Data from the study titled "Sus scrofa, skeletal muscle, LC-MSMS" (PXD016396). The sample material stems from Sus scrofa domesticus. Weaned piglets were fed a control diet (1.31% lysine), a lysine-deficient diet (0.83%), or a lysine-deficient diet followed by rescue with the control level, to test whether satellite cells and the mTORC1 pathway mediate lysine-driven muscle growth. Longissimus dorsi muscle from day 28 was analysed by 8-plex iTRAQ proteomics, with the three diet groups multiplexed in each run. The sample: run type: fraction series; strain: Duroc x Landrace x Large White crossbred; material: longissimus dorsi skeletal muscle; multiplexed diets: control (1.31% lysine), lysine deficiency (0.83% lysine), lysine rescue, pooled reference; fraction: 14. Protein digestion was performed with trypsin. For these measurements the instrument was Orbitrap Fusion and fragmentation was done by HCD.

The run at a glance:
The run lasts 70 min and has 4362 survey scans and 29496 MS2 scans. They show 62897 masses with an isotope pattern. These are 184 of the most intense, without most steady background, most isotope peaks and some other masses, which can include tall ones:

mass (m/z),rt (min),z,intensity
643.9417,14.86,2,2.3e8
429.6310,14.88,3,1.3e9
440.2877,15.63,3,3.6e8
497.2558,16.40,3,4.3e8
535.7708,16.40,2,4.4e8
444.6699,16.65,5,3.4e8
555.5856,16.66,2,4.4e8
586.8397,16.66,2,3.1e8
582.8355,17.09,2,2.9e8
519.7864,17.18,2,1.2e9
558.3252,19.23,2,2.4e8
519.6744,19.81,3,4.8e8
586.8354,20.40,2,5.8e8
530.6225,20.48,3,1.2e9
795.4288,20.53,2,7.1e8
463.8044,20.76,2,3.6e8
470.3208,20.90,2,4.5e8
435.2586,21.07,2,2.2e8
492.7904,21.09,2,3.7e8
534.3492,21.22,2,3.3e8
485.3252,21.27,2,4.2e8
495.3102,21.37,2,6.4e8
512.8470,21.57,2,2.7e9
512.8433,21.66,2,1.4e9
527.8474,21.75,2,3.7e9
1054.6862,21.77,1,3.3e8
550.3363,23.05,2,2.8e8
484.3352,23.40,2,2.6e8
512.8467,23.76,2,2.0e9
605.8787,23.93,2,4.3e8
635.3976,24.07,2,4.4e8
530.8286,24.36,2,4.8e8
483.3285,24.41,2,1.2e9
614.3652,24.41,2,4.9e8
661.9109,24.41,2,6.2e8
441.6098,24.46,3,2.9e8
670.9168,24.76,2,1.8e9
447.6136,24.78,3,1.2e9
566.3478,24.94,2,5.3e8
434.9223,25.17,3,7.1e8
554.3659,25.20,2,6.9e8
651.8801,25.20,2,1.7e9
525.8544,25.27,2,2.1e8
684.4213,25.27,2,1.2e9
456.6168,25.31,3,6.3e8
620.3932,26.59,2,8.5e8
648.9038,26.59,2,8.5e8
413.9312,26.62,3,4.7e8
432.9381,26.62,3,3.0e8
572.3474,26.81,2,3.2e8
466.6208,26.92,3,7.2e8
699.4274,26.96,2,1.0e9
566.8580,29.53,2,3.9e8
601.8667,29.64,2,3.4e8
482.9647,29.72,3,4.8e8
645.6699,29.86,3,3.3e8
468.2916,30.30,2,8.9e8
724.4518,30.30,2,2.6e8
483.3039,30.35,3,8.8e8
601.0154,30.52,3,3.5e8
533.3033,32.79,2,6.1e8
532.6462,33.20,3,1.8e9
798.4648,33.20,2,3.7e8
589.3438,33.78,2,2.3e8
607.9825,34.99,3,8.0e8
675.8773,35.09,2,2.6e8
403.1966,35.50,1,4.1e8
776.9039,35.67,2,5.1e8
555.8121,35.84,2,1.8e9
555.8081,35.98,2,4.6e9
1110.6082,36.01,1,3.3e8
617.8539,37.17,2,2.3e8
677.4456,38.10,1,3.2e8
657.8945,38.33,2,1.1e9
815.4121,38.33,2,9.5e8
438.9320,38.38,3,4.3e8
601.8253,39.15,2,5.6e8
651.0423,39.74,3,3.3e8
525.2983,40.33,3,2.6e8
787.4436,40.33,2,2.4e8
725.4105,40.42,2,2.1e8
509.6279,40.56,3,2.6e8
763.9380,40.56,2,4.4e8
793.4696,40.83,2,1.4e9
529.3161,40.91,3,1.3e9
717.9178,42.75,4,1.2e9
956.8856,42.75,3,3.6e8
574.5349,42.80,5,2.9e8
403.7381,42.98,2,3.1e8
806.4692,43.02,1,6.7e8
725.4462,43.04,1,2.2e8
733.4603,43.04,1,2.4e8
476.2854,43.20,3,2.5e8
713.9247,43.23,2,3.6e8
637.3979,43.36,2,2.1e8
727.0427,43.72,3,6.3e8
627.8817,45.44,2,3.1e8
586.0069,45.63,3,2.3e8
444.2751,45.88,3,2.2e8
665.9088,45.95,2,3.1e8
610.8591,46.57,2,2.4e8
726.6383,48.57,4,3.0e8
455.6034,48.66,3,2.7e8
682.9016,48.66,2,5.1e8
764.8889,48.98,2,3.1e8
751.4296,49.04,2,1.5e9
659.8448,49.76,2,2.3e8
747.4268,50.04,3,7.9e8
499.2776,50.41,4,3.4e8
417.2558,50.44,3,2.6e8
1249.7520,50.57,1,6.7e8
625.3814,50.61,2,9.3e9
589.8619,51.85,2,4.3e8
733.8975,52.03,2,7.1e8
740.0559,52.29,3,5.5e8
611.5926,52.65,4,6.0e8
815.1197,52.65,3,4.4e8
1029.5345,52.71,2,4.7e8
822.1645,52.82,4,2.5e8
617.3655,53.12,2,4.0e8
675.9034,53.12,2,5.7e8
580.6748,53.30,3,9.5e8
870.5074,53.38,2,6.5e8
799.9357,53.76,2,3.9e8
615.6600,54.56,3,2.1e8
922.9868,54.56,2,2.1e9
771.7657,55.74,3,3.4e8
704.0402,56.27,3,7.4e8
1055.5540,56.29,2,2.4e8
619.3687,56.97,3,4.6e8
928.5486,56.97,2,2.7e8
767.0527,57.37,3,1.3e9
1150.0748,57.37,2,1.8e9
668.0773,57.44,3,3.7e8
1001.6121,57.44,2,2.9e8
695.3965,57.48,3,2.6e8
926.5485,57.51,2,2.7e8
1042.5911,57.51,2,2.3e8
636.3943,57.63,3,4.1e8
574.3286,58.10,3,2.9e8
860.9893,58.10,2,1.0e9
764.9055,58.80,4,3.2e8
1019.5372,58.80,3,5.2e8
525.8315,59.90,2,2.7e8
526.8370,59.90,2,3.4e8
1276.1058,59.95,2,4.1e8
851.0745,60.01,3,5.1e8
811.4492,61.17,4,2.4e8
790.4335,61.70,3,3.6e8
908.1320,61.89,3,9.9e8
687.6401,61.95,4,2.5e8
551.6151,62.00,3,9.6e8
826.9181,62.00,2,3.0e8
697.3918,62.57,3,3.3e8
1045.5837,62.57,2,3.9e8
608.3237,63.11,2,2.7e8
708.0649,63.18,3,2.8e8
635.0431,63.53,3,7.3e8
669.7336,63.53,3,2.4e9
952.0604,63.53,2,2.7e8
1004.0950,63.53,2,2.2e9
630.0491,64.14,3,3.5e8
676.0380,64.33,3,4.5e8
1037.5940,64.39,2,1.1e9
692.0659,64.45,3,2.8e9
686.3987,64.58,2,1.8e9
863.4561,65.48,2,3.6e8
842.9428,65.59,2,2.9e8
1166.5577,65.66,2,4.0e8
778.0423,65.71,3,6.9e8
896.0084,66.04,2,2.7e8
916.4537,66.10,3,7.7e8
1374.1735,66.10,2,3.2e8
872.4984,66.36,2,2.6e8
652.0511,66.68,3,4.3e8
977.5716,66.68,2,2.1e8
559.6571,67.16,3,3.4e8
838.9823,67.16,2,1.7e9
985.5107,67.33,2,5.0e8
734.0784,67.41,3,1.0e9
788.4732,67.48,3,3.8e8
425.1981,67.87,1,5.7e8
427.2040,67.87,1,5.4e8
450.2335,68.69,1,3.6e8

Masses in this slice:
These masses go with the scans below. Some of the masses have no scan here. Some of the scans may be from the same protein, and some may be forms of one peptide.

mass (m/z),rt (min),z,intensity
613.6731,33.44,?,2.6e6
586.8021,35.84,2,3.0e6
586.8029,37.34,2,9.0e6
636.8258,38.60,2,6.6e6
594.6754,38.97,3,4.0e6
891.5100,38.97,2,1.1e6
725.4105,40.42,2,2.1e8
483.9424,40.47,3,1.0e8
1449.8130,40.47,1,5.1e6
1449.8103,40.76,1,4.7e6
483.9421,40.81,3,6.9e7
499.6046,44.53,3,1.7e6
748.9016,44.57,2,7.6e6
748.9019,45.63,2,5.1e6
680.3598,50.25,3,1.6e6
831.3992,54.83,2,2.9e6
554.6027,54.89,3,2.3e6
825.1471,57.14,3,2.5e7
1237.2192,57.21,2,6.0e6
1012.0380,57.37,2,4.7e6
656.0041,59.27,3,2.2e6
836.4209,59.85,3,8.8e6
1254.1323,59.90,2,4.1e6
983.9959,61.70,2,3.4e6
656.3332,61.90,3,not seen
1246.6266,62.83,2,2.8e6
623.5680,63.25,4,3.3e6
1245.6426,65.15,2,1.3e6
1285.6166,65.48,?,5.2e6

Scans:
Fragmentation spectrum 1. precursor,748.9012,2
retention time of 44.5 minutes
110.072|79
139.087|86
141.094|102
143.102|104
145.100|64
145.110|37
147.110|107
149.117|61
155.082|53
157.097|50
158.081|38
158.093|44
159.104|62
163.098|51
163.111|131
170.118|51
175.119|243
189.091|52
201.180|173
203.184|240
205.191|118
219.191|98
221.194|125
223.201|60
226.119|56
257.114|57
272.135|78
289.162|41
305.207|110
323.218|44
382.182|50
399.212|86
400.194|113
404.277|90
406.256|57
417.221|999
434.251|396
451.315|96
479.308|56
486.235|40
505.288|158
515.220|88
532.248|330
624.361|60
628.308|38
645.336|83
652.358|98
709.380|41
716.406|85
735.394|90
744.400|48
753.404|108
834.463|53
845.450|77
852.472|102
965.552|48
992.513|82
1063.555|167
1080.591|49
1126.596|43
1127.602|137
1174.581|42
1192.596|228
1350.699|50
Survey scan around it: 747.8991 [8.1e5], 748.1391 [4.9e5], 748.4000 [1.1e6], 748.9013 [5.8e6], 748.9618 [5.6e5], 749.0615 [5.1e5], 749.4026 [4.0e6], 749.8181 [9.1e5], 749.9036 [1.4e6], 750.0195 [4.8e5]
What each peak is:
mz,ion
158.093,y1-NH3
175.119,y1
272.135,y2-NH3
289.162,y2
399.212,y3-H2O
400.194,y3-NH3
406.256,a1
417.221,y3
434.251,b1
505.288,b2
515.220,y4-NH3
532.248,y4
624.361,a3
628.308,y5-NH3
645.336,y5
652.358,b3
735.394,b4-H2O
744.400,y6
753.404,b4
834.463,b5-H2O
845.450,y7
852.472,b5
965.552,b6
992.513,y8
1063.555,y9
1080.591,b7
Matches:
  [+304.2054]-EAFTVIDQNR (firm)
Source protein: Myosin light chain phosphorylatable fast skeletal muscle protein (Mylpf, Q19AA7)

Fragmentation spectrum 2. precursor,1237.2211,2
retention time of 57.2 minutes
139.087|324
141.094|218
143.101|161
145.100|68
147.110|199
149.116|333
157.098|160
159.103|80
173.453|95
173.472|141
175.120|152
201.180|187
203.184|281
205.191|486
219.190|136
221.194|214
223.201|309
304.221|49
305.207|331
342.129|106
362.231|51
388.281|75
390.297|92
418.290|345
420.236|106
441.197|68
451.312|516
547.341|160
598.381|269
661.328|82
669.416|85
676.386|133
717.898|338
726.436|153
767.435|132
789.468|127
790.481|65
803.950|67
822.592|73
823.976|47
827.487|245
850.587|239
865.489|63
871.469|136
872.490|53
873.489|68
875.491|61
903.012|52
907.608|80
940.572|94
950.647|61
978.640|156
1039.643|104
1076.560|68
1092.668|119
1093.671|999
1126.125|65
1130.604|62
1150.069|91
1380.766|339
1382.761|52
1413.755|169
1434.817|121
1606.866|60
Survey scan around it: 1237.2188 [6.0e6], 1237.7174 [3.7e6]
What each peak is:
mz,ion
305.207,intact tag
342.129,int DPE
390.297,a1
418.290,b1
441.197,int PEDV
451.312,y1
598.381,y2
669.416,y3
676.386,int K[+304.2054]GAD
717.898,b8++
726.436,y4
767.435,b9++
822.592,a2
823.976,b10++
827.487,y5
850.587,b2
865.489,b11-H2O++
903.012,b12++
907.608,b3
940.572,y6
950.647,a4
978.640,b4
1039.643,y7
1093.671,b5
1380.766,y10
Matches:
  [+304.2054]-LK[+304.2054]GADPEDVITGAFK[+304.2054] (firm)
Source protein: Myosin light chain phosphorylatable fast skeletal muscle protein (Mylpf, Q19AA7)

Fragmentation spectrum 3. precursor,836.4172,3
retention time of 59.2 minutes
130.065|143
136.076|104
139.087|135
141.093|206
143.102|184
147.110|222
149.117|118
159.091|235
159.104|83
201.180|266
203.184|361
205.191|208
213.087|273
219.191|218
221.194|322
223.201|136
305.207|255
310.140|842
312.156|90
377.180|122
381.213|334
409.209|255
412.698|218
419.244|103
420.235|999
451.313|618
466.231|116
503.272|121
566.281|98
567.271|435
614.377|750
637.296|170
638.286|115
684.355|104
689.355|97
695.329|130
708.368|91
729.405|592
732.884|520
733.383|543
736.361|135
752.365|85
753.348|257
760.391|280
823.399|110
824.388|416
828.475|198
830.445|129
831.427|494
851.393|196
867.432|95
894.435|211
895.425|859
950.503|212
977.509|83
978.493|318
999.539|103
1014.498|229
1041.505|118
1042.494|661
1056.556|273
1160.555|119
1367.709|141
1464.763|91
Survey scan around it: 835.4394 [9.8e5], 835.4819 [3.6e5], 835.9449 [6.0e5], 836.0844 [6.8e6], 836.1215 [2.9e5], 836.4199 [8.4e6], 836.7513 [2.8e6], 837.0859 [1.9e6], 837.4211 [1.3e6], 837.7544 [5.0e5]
What each peak is:
mz,ion
136.076,imm Y
159.091,imm W
213.087,int PD
310.140,int PPD
312.156,int PDV
409.209,int PPDV
420.235,b1
451.313,y1
466.231,int PPDVG
503.272,b2-CH4SO
567.271,b2
614.377,y2
684.355,y10++
689.355,b3-CH4SO
729.405,y3
732.884,y11++
733.383,y11++ iso1
753.348,b3
760.391,b4-CH4SO
824.388,b4
828.475,y4
831.427,b5-CH4SO
867.432,a5
895.425,b5
978.493,b6-CH4SO
999.539,y6
1014.498,a6
1042.494,b6
1056.556,y7
1367.709,y10
1464.763,y11
Matches:
  [+304.2054]-N[+0.9840]M[+15.9949]WAAFPPDVGGNVDYK[+304.2054] as its M+1 isotope (good)
Source protein: Myosin light chain phosphorylatable fast skeletal muscle protein (Mylpf, Q19AA7)

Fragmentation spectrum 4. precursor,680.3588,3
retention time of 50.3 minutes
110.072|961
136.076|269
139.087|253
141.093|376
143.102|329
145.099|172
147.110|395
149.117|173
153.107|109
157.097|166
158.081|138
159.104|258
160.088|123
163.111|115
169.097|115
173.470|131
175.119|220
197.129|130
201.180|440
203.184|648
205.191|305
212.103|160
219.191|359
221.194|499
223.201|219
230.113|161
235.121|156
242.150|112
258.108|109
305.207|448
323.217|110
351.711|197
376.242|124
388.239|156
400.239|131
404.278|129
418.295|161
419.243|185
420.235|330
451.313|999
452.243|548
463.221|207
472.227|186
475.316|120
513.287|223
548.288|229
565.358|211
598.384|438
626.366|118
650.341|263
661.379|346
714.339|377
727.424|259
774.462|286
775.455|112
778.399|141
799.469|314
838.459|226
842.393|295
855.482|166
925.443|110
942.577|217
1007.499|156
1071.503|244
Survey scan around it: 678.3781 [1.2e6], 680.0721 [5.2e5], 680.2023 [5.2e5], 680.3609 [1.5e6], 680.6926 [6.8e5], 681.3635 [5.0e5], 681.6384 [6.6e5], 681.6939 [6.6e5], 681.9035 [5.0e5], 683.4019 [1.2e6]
What each peak is:
mz,ion
419.243,y4-H2O++
451.313,y1
452.243,b1
598.384,y2
650.341,b3-CH4SO
714.339,b3
727.424,y3
778.399,b4-CH4SO
838.459,y4-NH3
842.393,b4
855.482,y4
925.443,b5-H2O
1007.499,b6-CH4SO
1071.503,b6
Matches:
  [+304.2054]-M[+15.9949]FDQTQIQEFK[+304.2054] (firm)
Source protein: Myosin light chain phosphorylatable fast skeletal muscle protein (Mylpf, Q19AA7)

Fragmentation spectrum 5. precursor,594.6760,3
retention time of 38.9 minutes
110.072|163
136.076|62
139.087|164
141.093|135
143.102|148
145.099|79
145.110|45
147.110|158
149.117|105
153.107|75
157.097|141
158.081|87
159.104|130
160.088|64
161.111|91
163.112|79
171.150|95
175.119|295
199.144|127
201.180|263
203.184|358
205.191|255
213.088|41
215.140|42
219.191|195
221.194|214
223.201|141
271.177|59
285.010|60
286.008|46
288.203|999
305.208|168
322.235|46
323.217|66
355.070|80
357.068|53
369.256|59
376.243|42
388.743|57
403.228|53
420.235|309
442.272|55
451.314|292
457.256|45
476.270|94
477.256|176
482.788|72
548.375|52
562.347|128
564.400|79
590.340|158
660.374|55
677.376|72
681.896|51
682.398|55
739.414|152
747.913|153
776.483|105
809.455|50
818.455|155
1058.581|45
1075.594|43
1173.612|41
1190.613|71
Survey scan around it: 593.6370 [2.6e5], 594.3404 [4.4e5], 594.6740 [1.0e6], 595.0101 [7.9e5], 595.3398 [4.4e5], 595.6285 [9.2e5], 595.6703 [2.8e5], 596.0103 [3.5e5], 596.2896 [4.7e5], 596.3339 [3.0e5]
What each peak is:
mz,ion
175.119,y1
271.177,y2-NH3
288.203,y2
403.228,y3
420.235,b1
477.256,b2
482.788,y5++
562.347,a3
590.340,b3
677.376,int DK[+304.2054]E
681.896,y9++
682.398,y9++ iso1
739.414,b8-NH3++
747.913,b8++
818.455,b5
Matches:
  [+304.2054]-DGIIDK[+304.2054]EDLR (firm)
Source protein: Myosin light chain phosphorylatable fast skeletal muscle protein (Mylpf, Q19AA7)

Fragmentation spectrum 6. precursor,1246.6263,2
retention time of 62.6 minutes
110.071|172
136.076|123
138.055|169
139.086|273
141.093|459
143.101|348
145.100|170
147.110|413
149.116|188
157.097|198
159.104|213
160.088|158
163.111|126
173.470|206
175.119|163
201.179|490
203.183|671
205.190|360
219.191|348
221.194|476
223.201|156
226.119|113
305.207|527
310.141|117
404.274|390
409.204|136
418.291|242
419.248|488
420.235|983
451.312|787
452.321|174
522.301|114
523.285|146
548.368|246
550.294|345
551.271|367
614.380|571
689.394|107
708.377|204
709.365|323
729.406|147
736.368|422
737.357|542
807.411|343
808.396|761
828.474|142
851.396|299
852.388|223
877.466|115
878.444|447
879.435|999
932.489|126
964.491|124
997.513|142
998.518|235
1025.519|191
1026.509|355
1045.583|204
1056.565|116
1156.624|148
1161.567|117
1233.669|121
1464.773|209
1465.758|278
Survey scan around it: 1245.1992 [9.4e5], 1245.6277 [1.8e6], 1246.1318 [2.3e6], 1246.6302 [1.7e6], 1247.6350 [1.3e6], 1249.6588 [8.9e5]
What each peak is:
mz,ion
136.076,imm Y
310.141,int PPD
409.204,int PPDV
420.235,b1
451.312,y1
523.285,a2
551.271,b2
614.380,y2
709.365,a3
729.406,y3
737.357,b3
808.396,b4
828.474,y4
877.466,y14++
879.435,b5
1026.509,b6
1056.565,y7
1464.773,y11
Matches:
  [+304.2054]-N[+0.9840]MWAAFPPDVGGNVDYK[+304.2054] as its M+2 isotope (good)
Source protein: Myosin light chain phosphorylatable fast skeletal muscle protein (Mylpf, Q19AA7)

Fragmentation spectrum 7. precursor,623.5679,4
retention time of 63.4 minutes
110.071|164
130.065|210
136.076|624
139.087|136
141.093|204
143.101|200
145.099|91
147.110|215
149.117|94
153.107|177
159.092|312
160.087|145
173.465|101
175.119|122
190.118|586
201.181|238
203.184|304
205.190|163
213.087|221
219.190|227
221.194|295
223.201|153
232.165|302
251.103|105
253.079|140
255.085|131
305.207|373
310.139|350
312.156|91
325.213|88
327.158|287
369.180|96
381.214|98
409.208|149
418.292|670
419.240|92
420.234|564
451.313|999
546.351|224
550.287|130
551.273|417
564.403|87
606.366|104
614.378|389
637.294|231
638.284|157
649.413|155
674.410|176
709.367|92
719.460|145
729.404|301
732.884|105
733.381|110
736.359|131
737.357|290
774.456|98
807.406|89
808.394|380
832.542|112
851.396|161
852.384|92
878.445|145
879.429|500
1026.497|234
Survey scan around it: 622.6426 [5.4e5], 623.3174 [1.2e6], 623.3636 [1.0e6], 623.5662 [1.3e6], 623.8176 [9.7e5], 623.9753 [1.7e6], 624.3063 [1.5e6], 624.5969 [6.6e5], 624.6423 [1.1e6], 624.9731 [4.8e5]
What each peak is:
mz,ion
136.076,imm Y
159.092,imm W
310.139,int PPD
312.156,int PDV
409.208,int PPDV
420.234,b1
451.313,y1
551.273,b2
614.378,y2
709.367,a3
729.404,y3
732.884,y11++
733.381,y11++ iso1
737.357,b3
808.394,b4
879.429,b5
1026.497,b6
Matches:
  [+304.2054]-N[+0.9840]MWAAFPPDVGGNVDYK[+304.2054] as its M+1 isotope (good)
Source protein: Myosin light chain phosphorylatable fast skeletal muscle protein (Mylpf, Q19AA7)

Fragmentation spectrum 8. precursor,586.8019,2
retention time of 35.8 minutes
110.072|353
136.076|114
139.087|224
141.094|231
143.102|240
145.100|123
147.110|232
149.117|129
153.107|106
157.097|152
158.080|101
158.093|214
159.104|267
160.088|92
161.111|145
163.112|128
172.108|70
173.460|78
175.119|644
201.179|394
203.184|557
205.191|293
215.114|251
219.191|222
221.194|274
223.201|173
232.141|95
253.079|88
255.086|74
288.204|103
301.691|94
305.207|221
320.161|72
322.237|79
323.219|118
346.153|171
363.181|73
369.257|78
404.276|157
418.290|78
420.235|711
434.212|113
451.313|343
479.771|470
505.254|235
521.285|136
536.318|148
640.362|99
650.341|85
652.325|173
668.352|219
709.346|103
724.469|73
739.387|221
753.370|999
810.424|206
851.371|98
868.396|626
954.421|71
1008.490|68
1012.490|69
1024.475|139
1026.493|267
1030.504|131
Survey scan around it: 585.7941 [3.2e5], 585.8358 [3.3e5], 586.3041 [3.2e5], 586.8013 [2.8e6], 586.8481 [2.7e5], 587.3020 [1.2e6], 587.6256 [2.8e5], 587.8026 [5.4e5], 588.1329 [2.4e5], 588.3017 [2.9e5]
What each peak is:
mz,ion
158.093,y1-NH3
175.119,y1
215.114,y2-NH3
232.141,y2
320.161,int TFA
346.153,y3-NH3
363.181,y3
420.235,b1
434.212,y4
505.254,y5
521.285,b2
640.362,a3
650.341,b3-H2O
652.325,y6
668.352,b3
739.387,b4
753.370,y7
810.424,b5
Matches:
  [+304.2054]-DTFAAMGR (firm)
Source protein: Myosin light chain phosphorylatable fast skeletal muscle protein (Mylpf, Q19AA7)

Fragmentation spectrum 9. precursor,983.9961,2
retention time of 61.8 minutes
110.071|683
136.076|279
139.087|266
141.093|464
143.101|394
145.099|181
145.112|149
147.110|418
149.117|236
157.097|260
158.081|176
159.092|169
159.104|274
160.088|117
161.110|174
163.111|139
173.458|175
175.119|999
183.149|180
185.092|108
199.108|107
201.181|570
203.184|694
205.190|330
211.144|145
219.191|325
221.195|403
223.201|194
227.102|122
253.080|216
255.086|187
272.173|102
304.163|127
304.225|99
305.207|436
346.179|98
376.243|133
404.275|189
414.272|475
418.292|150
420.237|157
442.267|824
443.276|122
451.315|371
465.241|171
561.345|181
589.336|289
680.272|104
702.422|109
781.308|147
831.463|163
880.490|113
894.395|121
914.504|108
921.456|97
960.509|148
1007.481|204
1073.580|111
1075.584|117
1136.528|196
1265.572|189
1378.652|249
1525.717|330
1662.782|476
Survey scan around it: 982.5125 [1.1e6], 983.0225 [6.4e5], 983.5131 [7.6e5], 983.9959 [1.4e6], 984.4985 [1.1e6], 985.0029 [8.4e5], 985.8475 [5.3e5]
What each peak is:
mz,ion
110.071,imm H
175.119,y1
414.272,a1
442.267,b1
561.345,a2
589.336,b2
680.272,y5
702.422,b3
781.308,y6
831.463,b4
894.395,y7
960.509,b5
1007.481,y8
1073.580,b6
1136.528,y9
1265.572,y10
1378.652,y11
1525.717,y12
Matches:
  [+304.2054]-HFLEELLTTQ[+0.9840]C[+57.0215]DR (good)
Source protein: Myosin light chain phosphorylatable fast skeletal muscle protein (Mylpf, Q19AA7)

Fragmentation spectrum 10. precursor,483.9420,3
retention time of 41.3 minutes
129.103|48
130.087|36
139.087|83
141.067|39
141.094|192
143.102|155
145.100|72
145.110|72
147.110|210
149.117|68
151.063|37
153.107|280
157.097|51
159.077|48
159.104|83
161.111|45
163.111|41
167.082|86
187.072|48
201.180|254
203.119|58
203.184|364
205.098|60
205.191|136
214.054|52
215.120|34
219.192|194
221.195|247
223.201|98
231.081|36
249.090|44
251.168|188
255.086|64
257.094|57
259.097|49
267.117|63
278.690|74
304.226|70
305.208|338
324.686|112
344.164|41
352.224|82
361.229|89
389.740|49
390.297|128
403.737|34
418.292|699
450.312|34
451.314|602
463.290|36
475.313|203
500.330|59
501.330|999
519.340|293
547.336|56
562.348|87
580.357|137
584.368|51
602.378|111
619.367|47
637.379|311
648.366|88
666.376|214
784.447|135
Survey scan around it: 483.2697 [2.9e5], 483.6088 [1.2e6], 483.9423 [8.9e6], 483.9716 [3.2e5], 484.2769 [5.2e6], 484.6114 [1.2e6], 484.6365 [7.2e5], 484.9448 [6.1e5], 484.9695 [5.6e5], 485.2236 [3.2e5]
What each peak is:
mz,ion
159.077,int GE-CO
187.072,int GE
205.098,int FG
231.081,int TM[+15.9949]-H2O
249.090,int TM[+15.9949]
390.297,a1
418.292,b1
451.314,y1
501.330,b2-H2O
519.340,b2
562.348,y2-H2O
580.357,y2
602.378,b3-CH4SO
619.367,y3-H2O
637.379,y3
648.366,b3-H2O
666.376,b3
784.447,y4
Matches:
  [+304.2054]-LTM[+15.9949]FGEK[+304.2054] (firm)
Source protein: Myosin light chain phosphorylatable fast skeletal muscle protein (Mylpf, Q19AA7)

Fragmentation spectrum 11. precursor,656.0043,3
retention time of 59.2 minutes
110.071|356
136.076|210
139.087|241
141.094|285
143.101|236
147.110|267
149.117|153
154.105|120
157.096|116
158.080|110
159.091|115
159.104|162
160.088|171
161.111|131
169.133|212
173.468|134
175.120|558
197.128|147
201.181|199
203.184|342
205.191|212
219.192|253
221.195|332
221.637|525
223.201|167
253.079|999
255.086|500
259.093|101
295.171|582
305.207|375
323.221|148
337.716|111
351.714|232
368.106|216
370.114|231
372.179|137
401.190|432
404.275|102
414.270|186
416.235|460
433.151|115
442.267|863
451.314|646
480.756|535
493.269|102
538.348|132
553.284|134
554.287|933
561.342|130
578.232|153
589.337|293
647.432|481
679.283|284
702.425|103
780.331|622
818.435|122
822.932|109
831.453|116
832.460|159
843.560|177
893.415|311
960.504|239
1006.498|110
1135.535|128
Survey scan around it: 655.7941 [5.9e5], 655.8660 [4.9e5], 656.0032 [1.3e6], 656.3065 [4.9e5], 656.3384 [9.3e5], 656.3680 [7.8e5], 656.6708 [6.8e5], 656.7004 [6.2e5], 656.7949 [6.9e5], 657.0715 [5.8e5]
Compared with scan 9, the neutral mass is about 0.99 Da lighter. Shared peaks include scan 9's b1, b2, b3, b4, b5 and y1. Shifted by that mass: scan 9's y5 to 679.283, y6 to 780.331, y7 to 893.415, y8 to 1006.498, y9 to 1135.535.
What each peak is:
mz,ion
110.071,imm H
175.120,y1
221.637,b1++
295.171,b2++
351.714,b3++
414.270,a1
416.235,b4++
433.151,y3-NH3
442.267,b1
480.756,b5++
561.342,a2
578.232,y4
589.337,b2
679.283,y5
702.425,b3
780.331,y6
831.453,b4
893.415,y7
960.504,b5
1006.498,y8
1135.535,y9
Matches:
  [+304.2054]-HFLEELLTTQC[+57.0215]DR (firm)
Source protein: Myosin light chain phosphorylatable fast skeletal muscle protein (Mylpf, Q19AA7)

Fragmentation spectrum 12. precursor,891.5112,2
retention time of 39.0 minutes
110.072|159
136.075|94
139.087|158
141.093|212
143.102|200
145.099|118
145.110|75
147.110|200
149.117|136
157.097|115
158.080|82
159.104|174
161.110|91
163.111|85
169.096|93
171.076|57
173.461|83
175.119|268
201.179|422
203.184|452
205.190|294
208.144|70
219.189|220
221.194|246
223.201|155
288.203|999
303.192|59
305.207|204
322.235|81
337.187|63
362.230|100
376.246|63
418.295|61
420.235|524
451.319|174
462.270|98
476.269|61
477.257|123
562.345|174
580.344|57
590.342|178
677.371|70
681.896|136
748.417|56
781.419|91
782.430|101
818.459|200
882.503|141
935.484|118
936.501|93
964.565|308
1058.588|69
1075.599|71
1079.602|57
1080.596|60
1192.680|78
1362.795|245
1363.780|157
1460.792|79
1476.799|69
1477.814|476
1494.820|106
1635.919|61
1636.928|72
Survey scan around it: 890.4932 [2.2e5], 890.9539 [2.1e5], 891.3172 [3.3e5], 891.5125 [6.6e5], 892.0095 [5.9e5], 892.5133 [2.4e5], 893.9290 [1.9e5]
The same neutral mass as scan 5, in a different charge state and at about the same time. Recurring here: that scan's b1, b2, b3, b5, y1, y2 and y9++.
What each peak is:
mz,ion
175.119,y1
288.203,y2
420.235,b1
477.257,b2
562.345,a3
590.342,b3
677.371,int DK[+304.2054]E
681.896,y9++
818.459,b5
882.503,precursor-H2O++
964.565,y5
1079.602,y6
1080.596,y6 iso1
1192.680,y7
1362.795,y9
1476.799,b8-H2O
1477.814,b8-NH3
1494.820,b8
Matches:
  [+304.2054]-DGIIDK[+304.2054]EDLR (firm)
Source protein: Myosin light chain phosphorylatable fast skeletal muscle protein (Mylpf, Q19AA7)

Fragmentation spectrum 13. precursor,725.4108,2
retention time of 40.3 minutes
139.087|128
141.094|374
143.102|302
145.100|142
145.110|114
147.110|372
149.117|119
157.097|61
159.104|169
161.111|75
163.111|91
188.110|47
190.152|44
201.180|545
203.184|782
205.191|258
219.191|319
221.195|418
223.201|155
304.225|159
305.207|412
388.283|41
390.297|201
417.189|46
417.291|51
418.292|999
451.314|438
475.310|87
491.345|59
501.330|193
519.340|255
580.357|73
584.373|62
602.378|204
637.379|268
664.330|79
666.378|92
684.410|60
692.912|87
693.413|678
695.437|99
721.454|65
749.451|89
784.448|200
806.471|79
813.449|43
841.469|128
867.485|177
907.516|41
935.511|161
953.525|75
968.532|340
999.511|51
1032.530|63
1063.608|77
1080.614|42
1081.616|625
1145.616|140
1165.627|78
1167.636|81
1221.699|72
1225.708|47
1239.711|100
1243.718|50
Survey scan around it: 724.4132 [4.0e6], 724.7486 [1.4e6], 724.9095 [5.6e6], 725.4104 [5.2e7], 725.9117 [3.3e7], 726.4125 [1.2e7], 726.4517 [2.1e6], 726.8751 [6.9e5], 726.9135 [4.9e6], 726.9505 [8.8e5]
Same neutral mass as scan 10, in a different charge state. The peaks in common include that scan's b1, b2, b3, y1, y2, y3 and y4.
What each peak is:
mz,ion
390.297,a1
418.292,b1
451.314,y1
491.345,a2
501.330,b2-H2O
519.340,b2
580.357,y2
602.378,b3-CH4SO
637.379,y3
666.378,b3
693.413,precursor-CH4SO++
749.451,b4-CH4SO
784.448,y4
806.471,b5-CH4SO
813.449,b4
867.485,y5-CH4SO
935.511,b6-CH4SO
968.532,y6-CH4SO
999.511,b6
1032.530,y6
Matches:
  [+304.2054]-LTM[+15.9949]FGEK[+304.2054] (firm)
Source protein: Myosin light chain phosphorylatable fast skeletal muscle protein (Mylpf, Q19AA7)

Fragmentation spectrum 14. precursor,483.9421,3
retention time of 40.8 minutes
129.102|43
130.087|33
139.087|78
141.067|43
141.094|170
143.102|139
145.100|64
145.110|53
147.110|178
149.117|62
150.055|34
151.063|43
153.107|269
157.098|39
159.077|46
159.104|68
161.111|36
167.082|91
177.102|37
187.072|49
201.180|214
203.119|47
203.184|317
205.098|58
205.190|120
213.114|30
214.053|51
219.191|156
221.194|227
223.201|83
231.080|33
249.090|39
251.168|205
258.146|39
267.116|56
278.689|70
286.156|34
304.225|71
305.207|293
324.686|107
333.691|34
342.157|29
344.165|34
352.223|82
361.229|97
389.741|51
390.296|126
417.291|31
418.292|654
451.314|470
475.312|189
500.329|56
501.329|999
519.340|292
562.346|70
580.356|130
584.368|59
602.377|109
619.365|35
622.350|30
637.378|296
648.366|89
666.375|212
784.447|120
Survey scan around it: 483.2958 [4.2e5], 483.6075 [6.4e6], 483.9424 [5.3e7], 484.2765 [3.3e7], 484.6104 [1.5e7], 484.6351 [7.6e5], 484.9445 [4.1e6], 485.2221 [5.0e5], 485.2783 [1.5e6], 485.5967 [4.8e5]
The same precursor as scan 10 and at about the same time. The peaks in common include that scan's b1, b2, b3, y1, y2, y3 and y4.
What each peak is:
mz,ion
159.077,int GE-CO
177.102,int FG-CO
187.072,int GE
205.098,int FG
249.090,int TM[+15.9949]
390.296,a1
418.292,b1
451.314,y1
501.329,b2-H2O
519.340,b2
562.346,y2-H2O
580.356,y2
602.377,b3-CH4SO
619.365,y3-H2O
637.378,y3
648.366,b3-H2O
666.375,b3
784.447,y4
Matches:
  [+304.2054]-LTM[+15.9949]FGEK[+304.2054] (firm)
Source protein: Myosin light chain phosphorylatable fast skeletal muscle protein (Mylpf, Q19AA7)

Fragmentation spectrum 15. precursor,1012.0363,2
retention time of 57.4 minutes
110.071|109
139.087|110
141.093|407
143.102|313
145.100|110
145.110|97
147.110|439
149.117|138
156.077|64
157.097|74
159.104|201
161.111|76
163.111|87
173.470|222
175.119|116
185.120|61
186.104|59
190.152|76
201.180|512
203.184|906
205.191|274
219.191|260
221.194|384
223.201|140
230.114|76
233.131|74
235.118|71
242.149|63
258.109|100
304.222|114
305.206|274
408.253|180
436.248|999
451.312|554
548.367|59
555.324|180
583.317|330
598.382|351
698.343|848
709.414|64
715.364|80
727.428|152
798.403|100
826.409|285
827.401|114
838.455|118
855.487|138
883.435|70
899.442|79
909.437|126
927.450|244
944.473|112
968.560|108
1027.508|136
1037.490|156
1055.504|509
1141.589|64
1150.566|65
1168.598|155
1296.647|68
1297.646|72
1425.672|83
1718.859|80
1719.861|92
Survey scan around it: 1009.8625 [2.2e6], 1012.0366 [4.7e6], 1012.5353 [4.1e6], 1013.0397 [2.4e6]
Compared with scan 4, the neutral mass is about 16.00 Da lighter. Recurring here: scan 4's y1, y2, y3 and y4. Shifted by that mass: scan 4's b1 to 436.248, b3 to 698.343, b4 to 826.409, b6 to 1055.504.
What each peak is:
mz,ion
230.114,int QT
242.149,int QI
258.109,int QE
408.253,a1
436.248,b1
451.312,y1
555.324,a2
583.317,b2
598.382,y2
698.343,b3
709.414,y3-H2O
727.428,y3
798.403,a4
826.409,b4
838.455,y4-NH3
855.487,y4
909.437,b5-H2O
927.450,b5
968.560,y5
1027.508,a6
1037.490,b6-H2O
1055.504,b6
1150.566,b7-H2O
1168.598,b7
1296.647,b8
1297.646,b8 iso1
1425.672,b9
Matches:
  [+304.2054]-MFDQTQIQEFK[+304.2054] (firm)
Source protein: Myosin light chain phosphorylatable fast skeletal muscle protein (Mylpf, Q19AA7)

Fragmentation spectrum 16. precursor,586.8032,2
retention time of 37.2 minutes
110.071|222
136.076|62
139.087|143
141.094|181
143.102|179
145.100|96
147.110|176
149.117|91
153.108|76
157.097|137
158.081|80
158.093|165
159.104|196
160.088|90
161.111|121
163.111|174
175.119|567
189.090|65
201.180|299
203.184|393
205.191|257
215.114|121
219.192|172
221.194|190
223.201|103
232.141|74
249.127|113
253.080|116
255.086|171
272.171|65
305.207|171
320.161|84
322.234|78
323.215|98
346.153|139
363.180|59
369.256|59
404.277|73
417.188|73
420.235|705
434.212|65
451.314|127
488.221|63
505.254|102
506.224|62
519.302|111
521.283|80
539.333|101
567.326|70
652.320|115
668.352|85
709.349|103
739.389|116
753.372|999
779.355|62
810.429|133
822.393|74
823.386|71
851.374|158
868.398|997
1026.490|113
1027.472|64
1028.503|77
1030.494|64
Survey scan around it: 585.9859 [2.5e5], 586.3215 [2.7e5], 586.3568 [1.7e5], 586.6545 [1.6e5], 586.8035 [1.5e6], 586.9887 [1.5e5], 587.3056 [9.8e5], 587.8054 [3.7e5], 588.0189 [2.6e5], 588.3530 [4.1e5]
Same precursor as scan 8. Shared peaks include scan 8's b5, y1, y2, y3, y4, y5, y6 and y7.
What each peak is:
mz,ion
158.093,y1-NH3
175.119,y1
215.114,y2-NH3
232.141,y2
320.161,int TFA
346.153,y3-NH3
363.180,y3
417.188,y4-NH3
420.235,b1
434.212,y4
488.221,y5-NH3
505.254,y5
521.283,b2
652.320,y6
668.352,b3
739.389,b4
753.372,y7
810.429,b5
Matches:
  [+304.2054]-DTFAAMGR (firm)
Source protein: Myosin light chain phosphorylatable fast skeletal muscle protein (Mylpf, Q19AA7)

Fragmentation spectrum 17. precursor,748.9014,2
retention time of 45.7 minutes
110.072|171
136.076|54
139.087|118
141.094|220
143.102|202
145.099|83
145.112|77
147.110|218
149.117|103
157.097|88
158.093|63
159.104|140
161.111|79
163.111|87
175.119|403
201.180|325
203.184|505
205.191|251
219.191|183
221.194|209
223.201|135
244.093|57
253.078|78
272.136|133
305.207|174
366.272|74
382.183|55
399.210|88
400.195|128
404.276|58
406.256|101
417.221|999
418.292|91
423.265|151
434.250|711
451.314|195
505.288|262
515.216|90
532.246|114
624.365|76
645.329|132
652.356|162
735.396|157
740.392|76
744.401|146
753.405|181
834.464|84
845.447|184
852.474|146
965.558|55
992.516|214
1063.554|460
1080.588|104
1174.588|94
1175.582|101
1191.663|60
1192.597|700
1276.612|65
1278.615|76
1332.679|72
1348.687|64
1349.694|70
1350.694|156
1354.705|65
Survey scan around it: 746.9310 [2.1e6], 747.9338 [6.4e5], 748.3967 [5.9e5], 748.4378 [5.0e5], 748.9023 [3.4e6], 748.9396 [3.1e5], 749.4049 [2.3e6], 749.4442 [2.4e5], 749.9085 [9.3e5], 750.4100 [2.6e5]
The same precursor as scan 1. The peaks in common include that scan's y1, y3, y4, y5, y6, y7, y8 and y9.
What each peak is:
mz,ion
158.093,y1-NH3
175.119,y1
244.093,int DQ
272.136,y2-NH3
399.210,y3-H2O
400.195,y3-NH3
406.256,a1
417.221,y3
434.250,b1
505.288,b2
515.216,y4-NH3
532.246,y4
624.365,a3
645.329,y5
652.356,b3
735.396,b4-H2O
740.392,precursor-NH3++
744.401,y6
753.405,b4
834.464,b5-H2O
845.447,y7
852.474,b5
965.558,b6
992.516,y8
1063.554,y9
1080.588,b7
Matches:
  [+304.2054]-EAFTVIDQNR (firm)
Source protein: Myosin light chain phosphorylatable fast skeletal muscle protein (Mylpf, Q19AA7)

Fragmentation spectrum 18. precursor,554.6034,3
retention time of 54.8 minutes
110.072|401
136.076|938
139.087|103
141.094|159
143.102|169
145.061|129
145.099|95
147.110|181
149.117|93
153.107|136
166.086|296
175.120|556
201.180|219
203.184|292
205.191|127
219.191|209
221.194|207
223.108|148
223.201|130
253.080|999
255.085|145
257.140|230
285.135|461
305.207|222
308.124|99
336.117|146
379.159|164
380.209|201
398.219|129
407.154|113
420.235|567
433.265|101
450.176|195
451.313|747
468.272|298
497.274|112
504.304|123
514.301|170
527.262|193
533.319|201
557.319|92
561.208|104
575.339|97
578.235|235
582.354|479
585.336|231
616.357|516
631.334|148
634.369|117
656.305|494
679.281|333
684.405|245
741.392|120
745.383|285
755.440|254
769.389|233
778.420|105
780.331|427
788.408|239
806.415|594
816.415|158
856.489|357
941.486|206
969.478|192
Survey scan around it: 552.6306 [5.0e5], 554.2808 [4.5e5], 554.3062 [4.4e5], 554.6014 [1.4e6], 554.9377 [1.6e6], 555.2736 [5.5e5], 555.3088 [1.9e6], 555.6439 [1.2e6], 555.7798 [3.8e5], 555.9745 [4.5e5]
Relative to scan 11, the neutral mass is about 304.20 Da lighter. Shared peaks include that scan's y1, y4, y5 and y6. Shifted by that mass: scan 11's b2 to 285.135, b3 to 398.219, b4 to 527.262, b5 to 656.305.
What each peak is:
mz,ion
110.072,imm H
175.120,y1
257.140,a2
285.135,b2
380.209,b3-H2O
398.219,b3
450.176,y3
527.262,b4
561.208,y4-NH3
578.235,y4
656.305,b5
679.281,y5
741.392,a6
769.389,b6
780.331,y6
Matches:
  HFLEELLTTQC[+57.0215]DR (firm)
Source protein: Myosin light chain phosphorylatable fast skeletal muscle protein (Mylpf, Q19AA7)

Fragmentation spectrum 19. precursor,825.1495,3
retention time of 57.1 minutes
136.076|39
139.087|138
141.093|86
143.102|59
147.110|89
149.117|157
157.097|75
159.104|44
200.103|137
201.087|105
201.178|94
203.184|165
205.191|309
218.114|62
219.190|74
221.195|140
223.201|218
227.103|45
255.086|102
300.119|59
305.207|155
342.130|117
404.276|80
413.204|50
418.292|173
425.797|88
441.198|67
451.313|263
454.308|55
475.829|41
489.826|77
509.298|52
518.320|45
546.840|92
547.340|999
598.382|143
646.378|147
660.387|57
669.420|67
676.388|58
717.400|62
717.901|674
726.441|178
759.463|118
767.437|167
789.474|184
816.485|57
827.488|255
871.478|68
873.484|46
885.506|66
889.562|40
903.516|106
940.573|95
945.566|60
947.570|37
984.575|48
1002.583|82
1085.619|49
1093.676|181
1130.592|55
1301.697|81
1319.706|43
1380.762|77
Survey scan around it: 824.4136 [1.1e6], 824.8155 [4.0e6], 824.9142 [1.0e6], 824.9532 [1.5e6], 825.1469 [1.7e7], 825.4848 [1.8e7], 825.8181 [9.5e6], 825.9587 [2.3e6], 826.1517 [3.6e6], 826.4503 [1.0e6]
Same neutral mass as scan 2, in a different charge state and at about the same time. Shared peaks include that scan's b9++, y1, y2, y3, y4, y5, y6 and y10.
What each peak is:
mz,ion
227.103,int PE
342.130,int DPE
418.292,b1
425.797,b2++
441.198,int PEDV
451.313,y1
454.308,b3++
489.826,b4++
547.340,b5++
598.382,y2
660.387,b7++
669.420,y3
676.388,int K[+304.2054]GAD
717.901,b8++
726.441,y4
767.437,b9++
827.488,y5
940.573,y6
1093.676,b5
1380.762,y10
Matches:
  [+304.2054]-LK[+304.2054]GADPEDVITGAFK[+304.2054] (firm)
Source protein: Myosin light chain phosphorylatable fast skeletal muscle protein (Mylpf, Q19AA7)

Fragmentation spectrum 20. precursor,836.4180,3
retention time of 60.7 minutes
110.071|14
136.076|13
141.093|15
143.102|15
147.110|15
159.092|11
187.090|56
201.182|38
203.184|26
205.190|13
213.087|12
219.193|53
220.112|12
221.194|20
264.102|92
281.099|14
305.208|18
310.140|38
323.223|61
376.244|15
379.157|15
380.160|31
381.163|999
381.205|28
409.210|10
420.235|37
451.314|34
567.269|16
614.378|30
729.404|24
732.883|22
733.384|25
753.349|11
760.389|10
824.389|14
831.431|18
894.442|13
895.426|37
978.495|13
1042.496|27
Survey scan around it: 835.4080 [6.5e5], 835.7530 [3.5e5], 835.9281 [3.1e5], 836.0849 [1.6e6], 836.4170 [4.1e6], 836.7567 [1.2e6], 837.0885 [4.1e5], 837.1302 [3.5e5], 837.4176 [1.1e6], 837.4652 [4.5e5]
What each peak is:
mz,ion
136.076,imm Y
159.092,imm W
420.235,b1
451.314,y1
567.269,b2
614.378,y2
729.404,y3
732.883,y11++
733.384,y11++ iso1
753.349,b3
760.389,b4-CH4SO
824.389,b4
831.431,b5-CH4SO
895.426,b5
978.495,b6-CH4SO
1042.496,b6
Matches:
  [+304.2054]-N[+0.9840]M[+15.9949]WAAFPPDVGGNVDYK[+304.2054] as its M+1 isotope (tentative)
Source protein: Myosin light chain phosphorylatable fast skeletal muscle protein (Mylpf, Q19AA7), if the peptide is right

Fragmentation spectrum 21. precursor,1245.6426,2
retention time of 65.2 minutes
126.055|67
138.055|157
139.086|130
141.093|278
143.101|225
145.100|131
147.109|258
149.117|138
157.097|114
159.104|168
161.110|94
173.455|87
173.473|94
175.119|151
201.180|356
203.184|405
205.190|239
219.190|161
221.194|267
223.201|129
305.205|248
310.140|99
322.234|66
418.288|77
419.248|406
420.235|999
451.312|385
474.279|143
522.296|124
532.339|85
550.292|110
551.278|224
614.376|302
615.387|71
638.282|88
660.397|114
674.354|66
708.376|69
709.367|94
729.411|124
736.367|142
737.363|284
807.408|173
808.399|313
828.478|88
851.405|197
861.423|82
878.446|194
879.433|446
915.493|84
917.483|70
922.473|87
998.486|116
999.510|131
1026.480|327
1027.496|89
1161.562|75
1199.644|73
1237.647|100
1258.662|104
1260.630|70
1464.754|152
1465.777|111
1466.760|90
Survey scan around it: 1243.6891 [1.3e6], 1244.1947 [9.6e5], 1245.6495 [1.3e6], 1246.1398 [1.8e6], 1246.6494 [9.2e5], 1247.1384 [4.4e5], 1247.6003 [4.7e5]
What each peak is:
mz,ion
310.140,int PPD
419.248,b1
451.312,y1
522.296,a2
550.292,b2
614.376,y2
708.376,a3
729.411,y3
736.367,b3
807.408,b4
828.478,y4
861.423,b5-NH3
878.446,b5
1027.496,y16-NH3++
1464.754,y11
Matches:
  [+304.2054]-NMWAAFPPDVGGNVDYK[+304.2054] as its M+1 isotope (fair)
  [+304.2054]-N[+0.9840]MWAAFPPDVGGNVDYK[+304.2054] (speculative)
Source protein: Myosin light chain phosphorylatable fast skeletal muscle protein (Mylpf, Q19AA7)

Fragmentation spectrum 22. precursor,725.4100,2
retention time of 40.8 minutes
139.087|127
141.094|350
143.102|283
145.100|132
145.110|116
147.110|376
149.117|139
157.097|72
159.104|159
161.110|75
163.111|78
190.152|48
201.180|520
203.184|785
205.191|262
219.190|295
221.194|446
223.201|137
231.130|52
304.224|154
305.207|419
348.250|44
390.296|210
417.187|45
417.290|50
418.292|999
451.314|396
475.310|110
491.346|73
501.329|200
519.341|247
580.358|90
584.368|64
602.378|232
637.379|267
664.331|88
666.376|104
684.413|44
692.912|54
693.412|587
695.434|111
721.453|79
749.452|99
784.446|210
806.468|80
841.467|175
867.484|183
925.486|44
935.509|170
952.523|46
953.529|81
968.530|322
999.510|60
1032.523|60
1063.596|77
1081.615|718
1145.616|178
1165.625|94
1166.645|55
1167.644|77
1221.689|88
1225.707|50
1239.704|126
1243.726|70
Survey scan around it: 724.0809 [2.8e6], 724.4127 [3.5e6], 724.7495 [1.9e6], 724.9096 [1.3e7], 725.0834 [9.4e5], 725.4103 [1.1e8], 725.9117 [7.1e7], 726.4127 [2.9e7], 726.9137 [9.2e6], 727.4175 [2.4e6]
Same neutral mass as scan 14, at another charge and at about the same time. Recurring here: scan 14's b1, b2, b3, y1, y2, y3 and y4.
What each peak is:
mz,ion
390.296,a1
418.292,b1
451.314,y1
491.346,a2
501.329,b2-H2O
519.341,b2
580.358,y2
602.378,b3-CH4SO
637.379,y3
666.376,b3
693.412,precursor-CH4SO++
784.446,y4
806.468,b5-CH4SO
867.484,y5-CH4SO
935.509,b6-CH4SO
968.530,y6-CH4SO
999.510,b6
1032.523,y6
Matches:
  [+304.2054]-LTM[+15.9949]FGEK[+304.2054] (firm)
Source protein: Myosin light chain phosphorylatable fast skeletal muscle protein (Mylpf, Q19AA7)

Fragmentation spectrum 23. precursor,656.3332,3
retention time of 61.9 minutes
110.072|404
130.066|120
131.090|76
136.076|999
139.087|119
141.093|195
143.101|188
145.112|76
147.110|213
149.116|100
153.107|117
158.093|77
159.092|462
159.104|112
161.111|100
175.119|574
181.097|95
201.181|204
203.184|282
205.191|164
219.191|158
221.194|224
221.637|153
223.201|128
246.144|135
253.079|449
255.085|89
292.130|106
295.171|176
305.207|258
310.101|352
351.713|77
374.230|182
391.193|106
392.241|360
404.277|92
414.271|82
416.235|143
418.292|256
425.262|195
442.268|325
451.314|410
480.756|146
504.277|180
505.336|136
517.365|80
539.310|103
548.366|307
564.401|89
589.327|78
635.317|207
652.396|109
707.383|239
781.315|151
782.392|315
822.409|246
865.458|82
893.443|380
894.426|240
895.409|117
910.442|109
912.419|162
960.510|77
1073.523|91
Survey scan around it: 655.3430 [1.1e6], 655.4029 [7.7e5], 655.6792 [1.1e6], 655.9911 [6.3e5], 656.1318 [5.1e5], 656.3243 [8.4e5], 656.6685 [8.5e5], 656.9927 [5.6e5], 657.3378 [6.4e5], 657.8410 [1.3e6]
Same neutral mass as scan 9, in a different charge state and at about the same time. Shared peaks include scan 9's b1, b5, y1 and y6.
What each peak is:
mz,ion
110.072,imm H
158.093,y1-NH3
175.119,y1
221.637,b1++
295.171,b2++
351.713,b3++
414.271,a1
416.235,b4++
442.268,b1
480.756,b5++
781.315,y6
960.510,b5
Matches:
  [+304.2054]-HFLEELLTTQ[+0.9840]C[+57.0215]DR (fair)
  [+304.2054]-HFLEELLTTQC[+57.0215]DR as its M+1 isotope (speculative)
Source protein: Myosin light chain phosphorylatable fast skeletal muscle protein (Mylpf, Q19AA7)

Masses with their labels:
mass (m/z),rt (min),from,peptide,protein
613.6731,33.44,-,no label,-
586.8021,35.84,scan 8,[+304.2054]-DTFAAMGR,Mylpf
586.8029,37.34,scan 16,[+304.2054]-DTFAAMGR,Mylpf
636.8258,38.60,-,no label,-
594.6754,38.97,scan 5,[+304.2054]-DGIIDK[+304.2054]EDLR,Mylpf
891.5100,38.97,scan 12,[+304.2054]-DGIIDK[+304.2054]EDLR,Mylpf
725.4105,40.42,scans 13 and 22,[+304.2054]-LTM[+15.9949]FGEK[+304.2054],Mylpf
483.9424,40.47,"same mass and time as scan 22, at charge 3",[+304.2054]-LTM[+15.9949]FGEK[+304.2054],Mylpf
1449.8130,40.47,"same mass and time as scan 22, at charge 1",[+304.2054]-LTM[+15.9949]FGEK[+304.2054],Mylpf
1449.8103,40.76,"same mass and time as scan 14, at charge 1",[+304.2054]-LTM[+15.9949]FGEK[+304.2054],Mylpf
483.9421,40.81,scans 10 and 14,[+304.2054]-LTM[+15.9949]FGEK[+304.2054],Mylpf
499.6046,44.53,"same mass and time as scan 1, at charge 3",[+304.2054]-EAFTVIDQNR,Mylpf
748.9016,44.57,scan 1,[+304.2054]-EAFTVIDQNR,Mylpf
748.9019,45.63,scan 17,[+304.2054]-EAFTVIDQNR,Mylpf
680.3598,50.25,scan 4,[+304.2054]-M[+15.9949]FDQTQIQEFK[+304.2054],Mylpf
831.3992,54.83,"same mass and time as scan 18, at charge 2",HFLEELLTTQC[+57.0215]DR,Mylpf
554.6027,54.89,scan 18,HFLEELLTTQC[+57.0215]DR,Mylpf
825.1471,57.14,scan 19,[+304.2054]-LK[+304.2054]GADPEDVITGAFK[+304.2054],Mylpf
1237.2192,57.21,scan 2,[+304.2054]-LK[+304.2054]GADPEDVITGAFK[+304.2054],Mylpf
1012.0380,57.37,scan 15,[+304.2054]-MFDQTQIQEFK[+304.2054],Mylpf
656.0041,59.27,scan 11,[+304.2054]-HFLEELLTTQC[+57.0215]DR,Mylpf
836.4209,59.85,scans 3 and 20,[+304.2054]-N[+0.9840]M[+15.9949]WAAFPPDVGGNVDYK[+304.2054] as its M+1 isotope,Mylpf
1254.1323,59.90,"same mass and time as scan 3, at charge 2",[+304.2054]-N[+0.9840]M[+15.9949]WAAFPPDVGGNVDYK[+304.2054] as its M+1 isotope,Mylpf
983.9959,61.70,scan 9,[+304.2054]-HFLEELLTTQ[+0.9840]C[+57.0215]DR,Mylpf
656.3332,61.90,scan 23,[+304.2054]-HFLEELLTTQ[+0.9840]C[+57.0215]DR (uncertain),Mylpf
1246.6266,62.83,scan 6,[+304.2054]-N[+0.9840]MWAAFPPDVGGNVDYK[+304.2054] as its M+2 isotope,Mylpf
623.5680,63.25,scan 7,[+304.2054]-N[+0.9840]MWAAFPPDVGGNVDYK[+304.2054] as its M+1 isotope,Mylpf
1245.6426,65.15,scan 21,[+304.2054]-NMWAAFPPDVGGNVDYK[+304.2054] as its M+1 isotope (uncertain),Mylpf
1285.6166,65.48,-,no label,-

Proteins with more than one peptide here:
- Scans 1, 2, 3, 4, 5, 6, 7, 8, 9, 10, 11, 12, 13, 14, 15, 16, 17, 18, 19, 21, 22 and 23: 8 peptides of Myosin light chain phosphorylatable fast skeletal muscle protein (Mylpf, Q19AA7). These scans cover residues 21-59, 84-105, 118-130 and 138-154 of its 169 residues. Scan 20 may belong here too.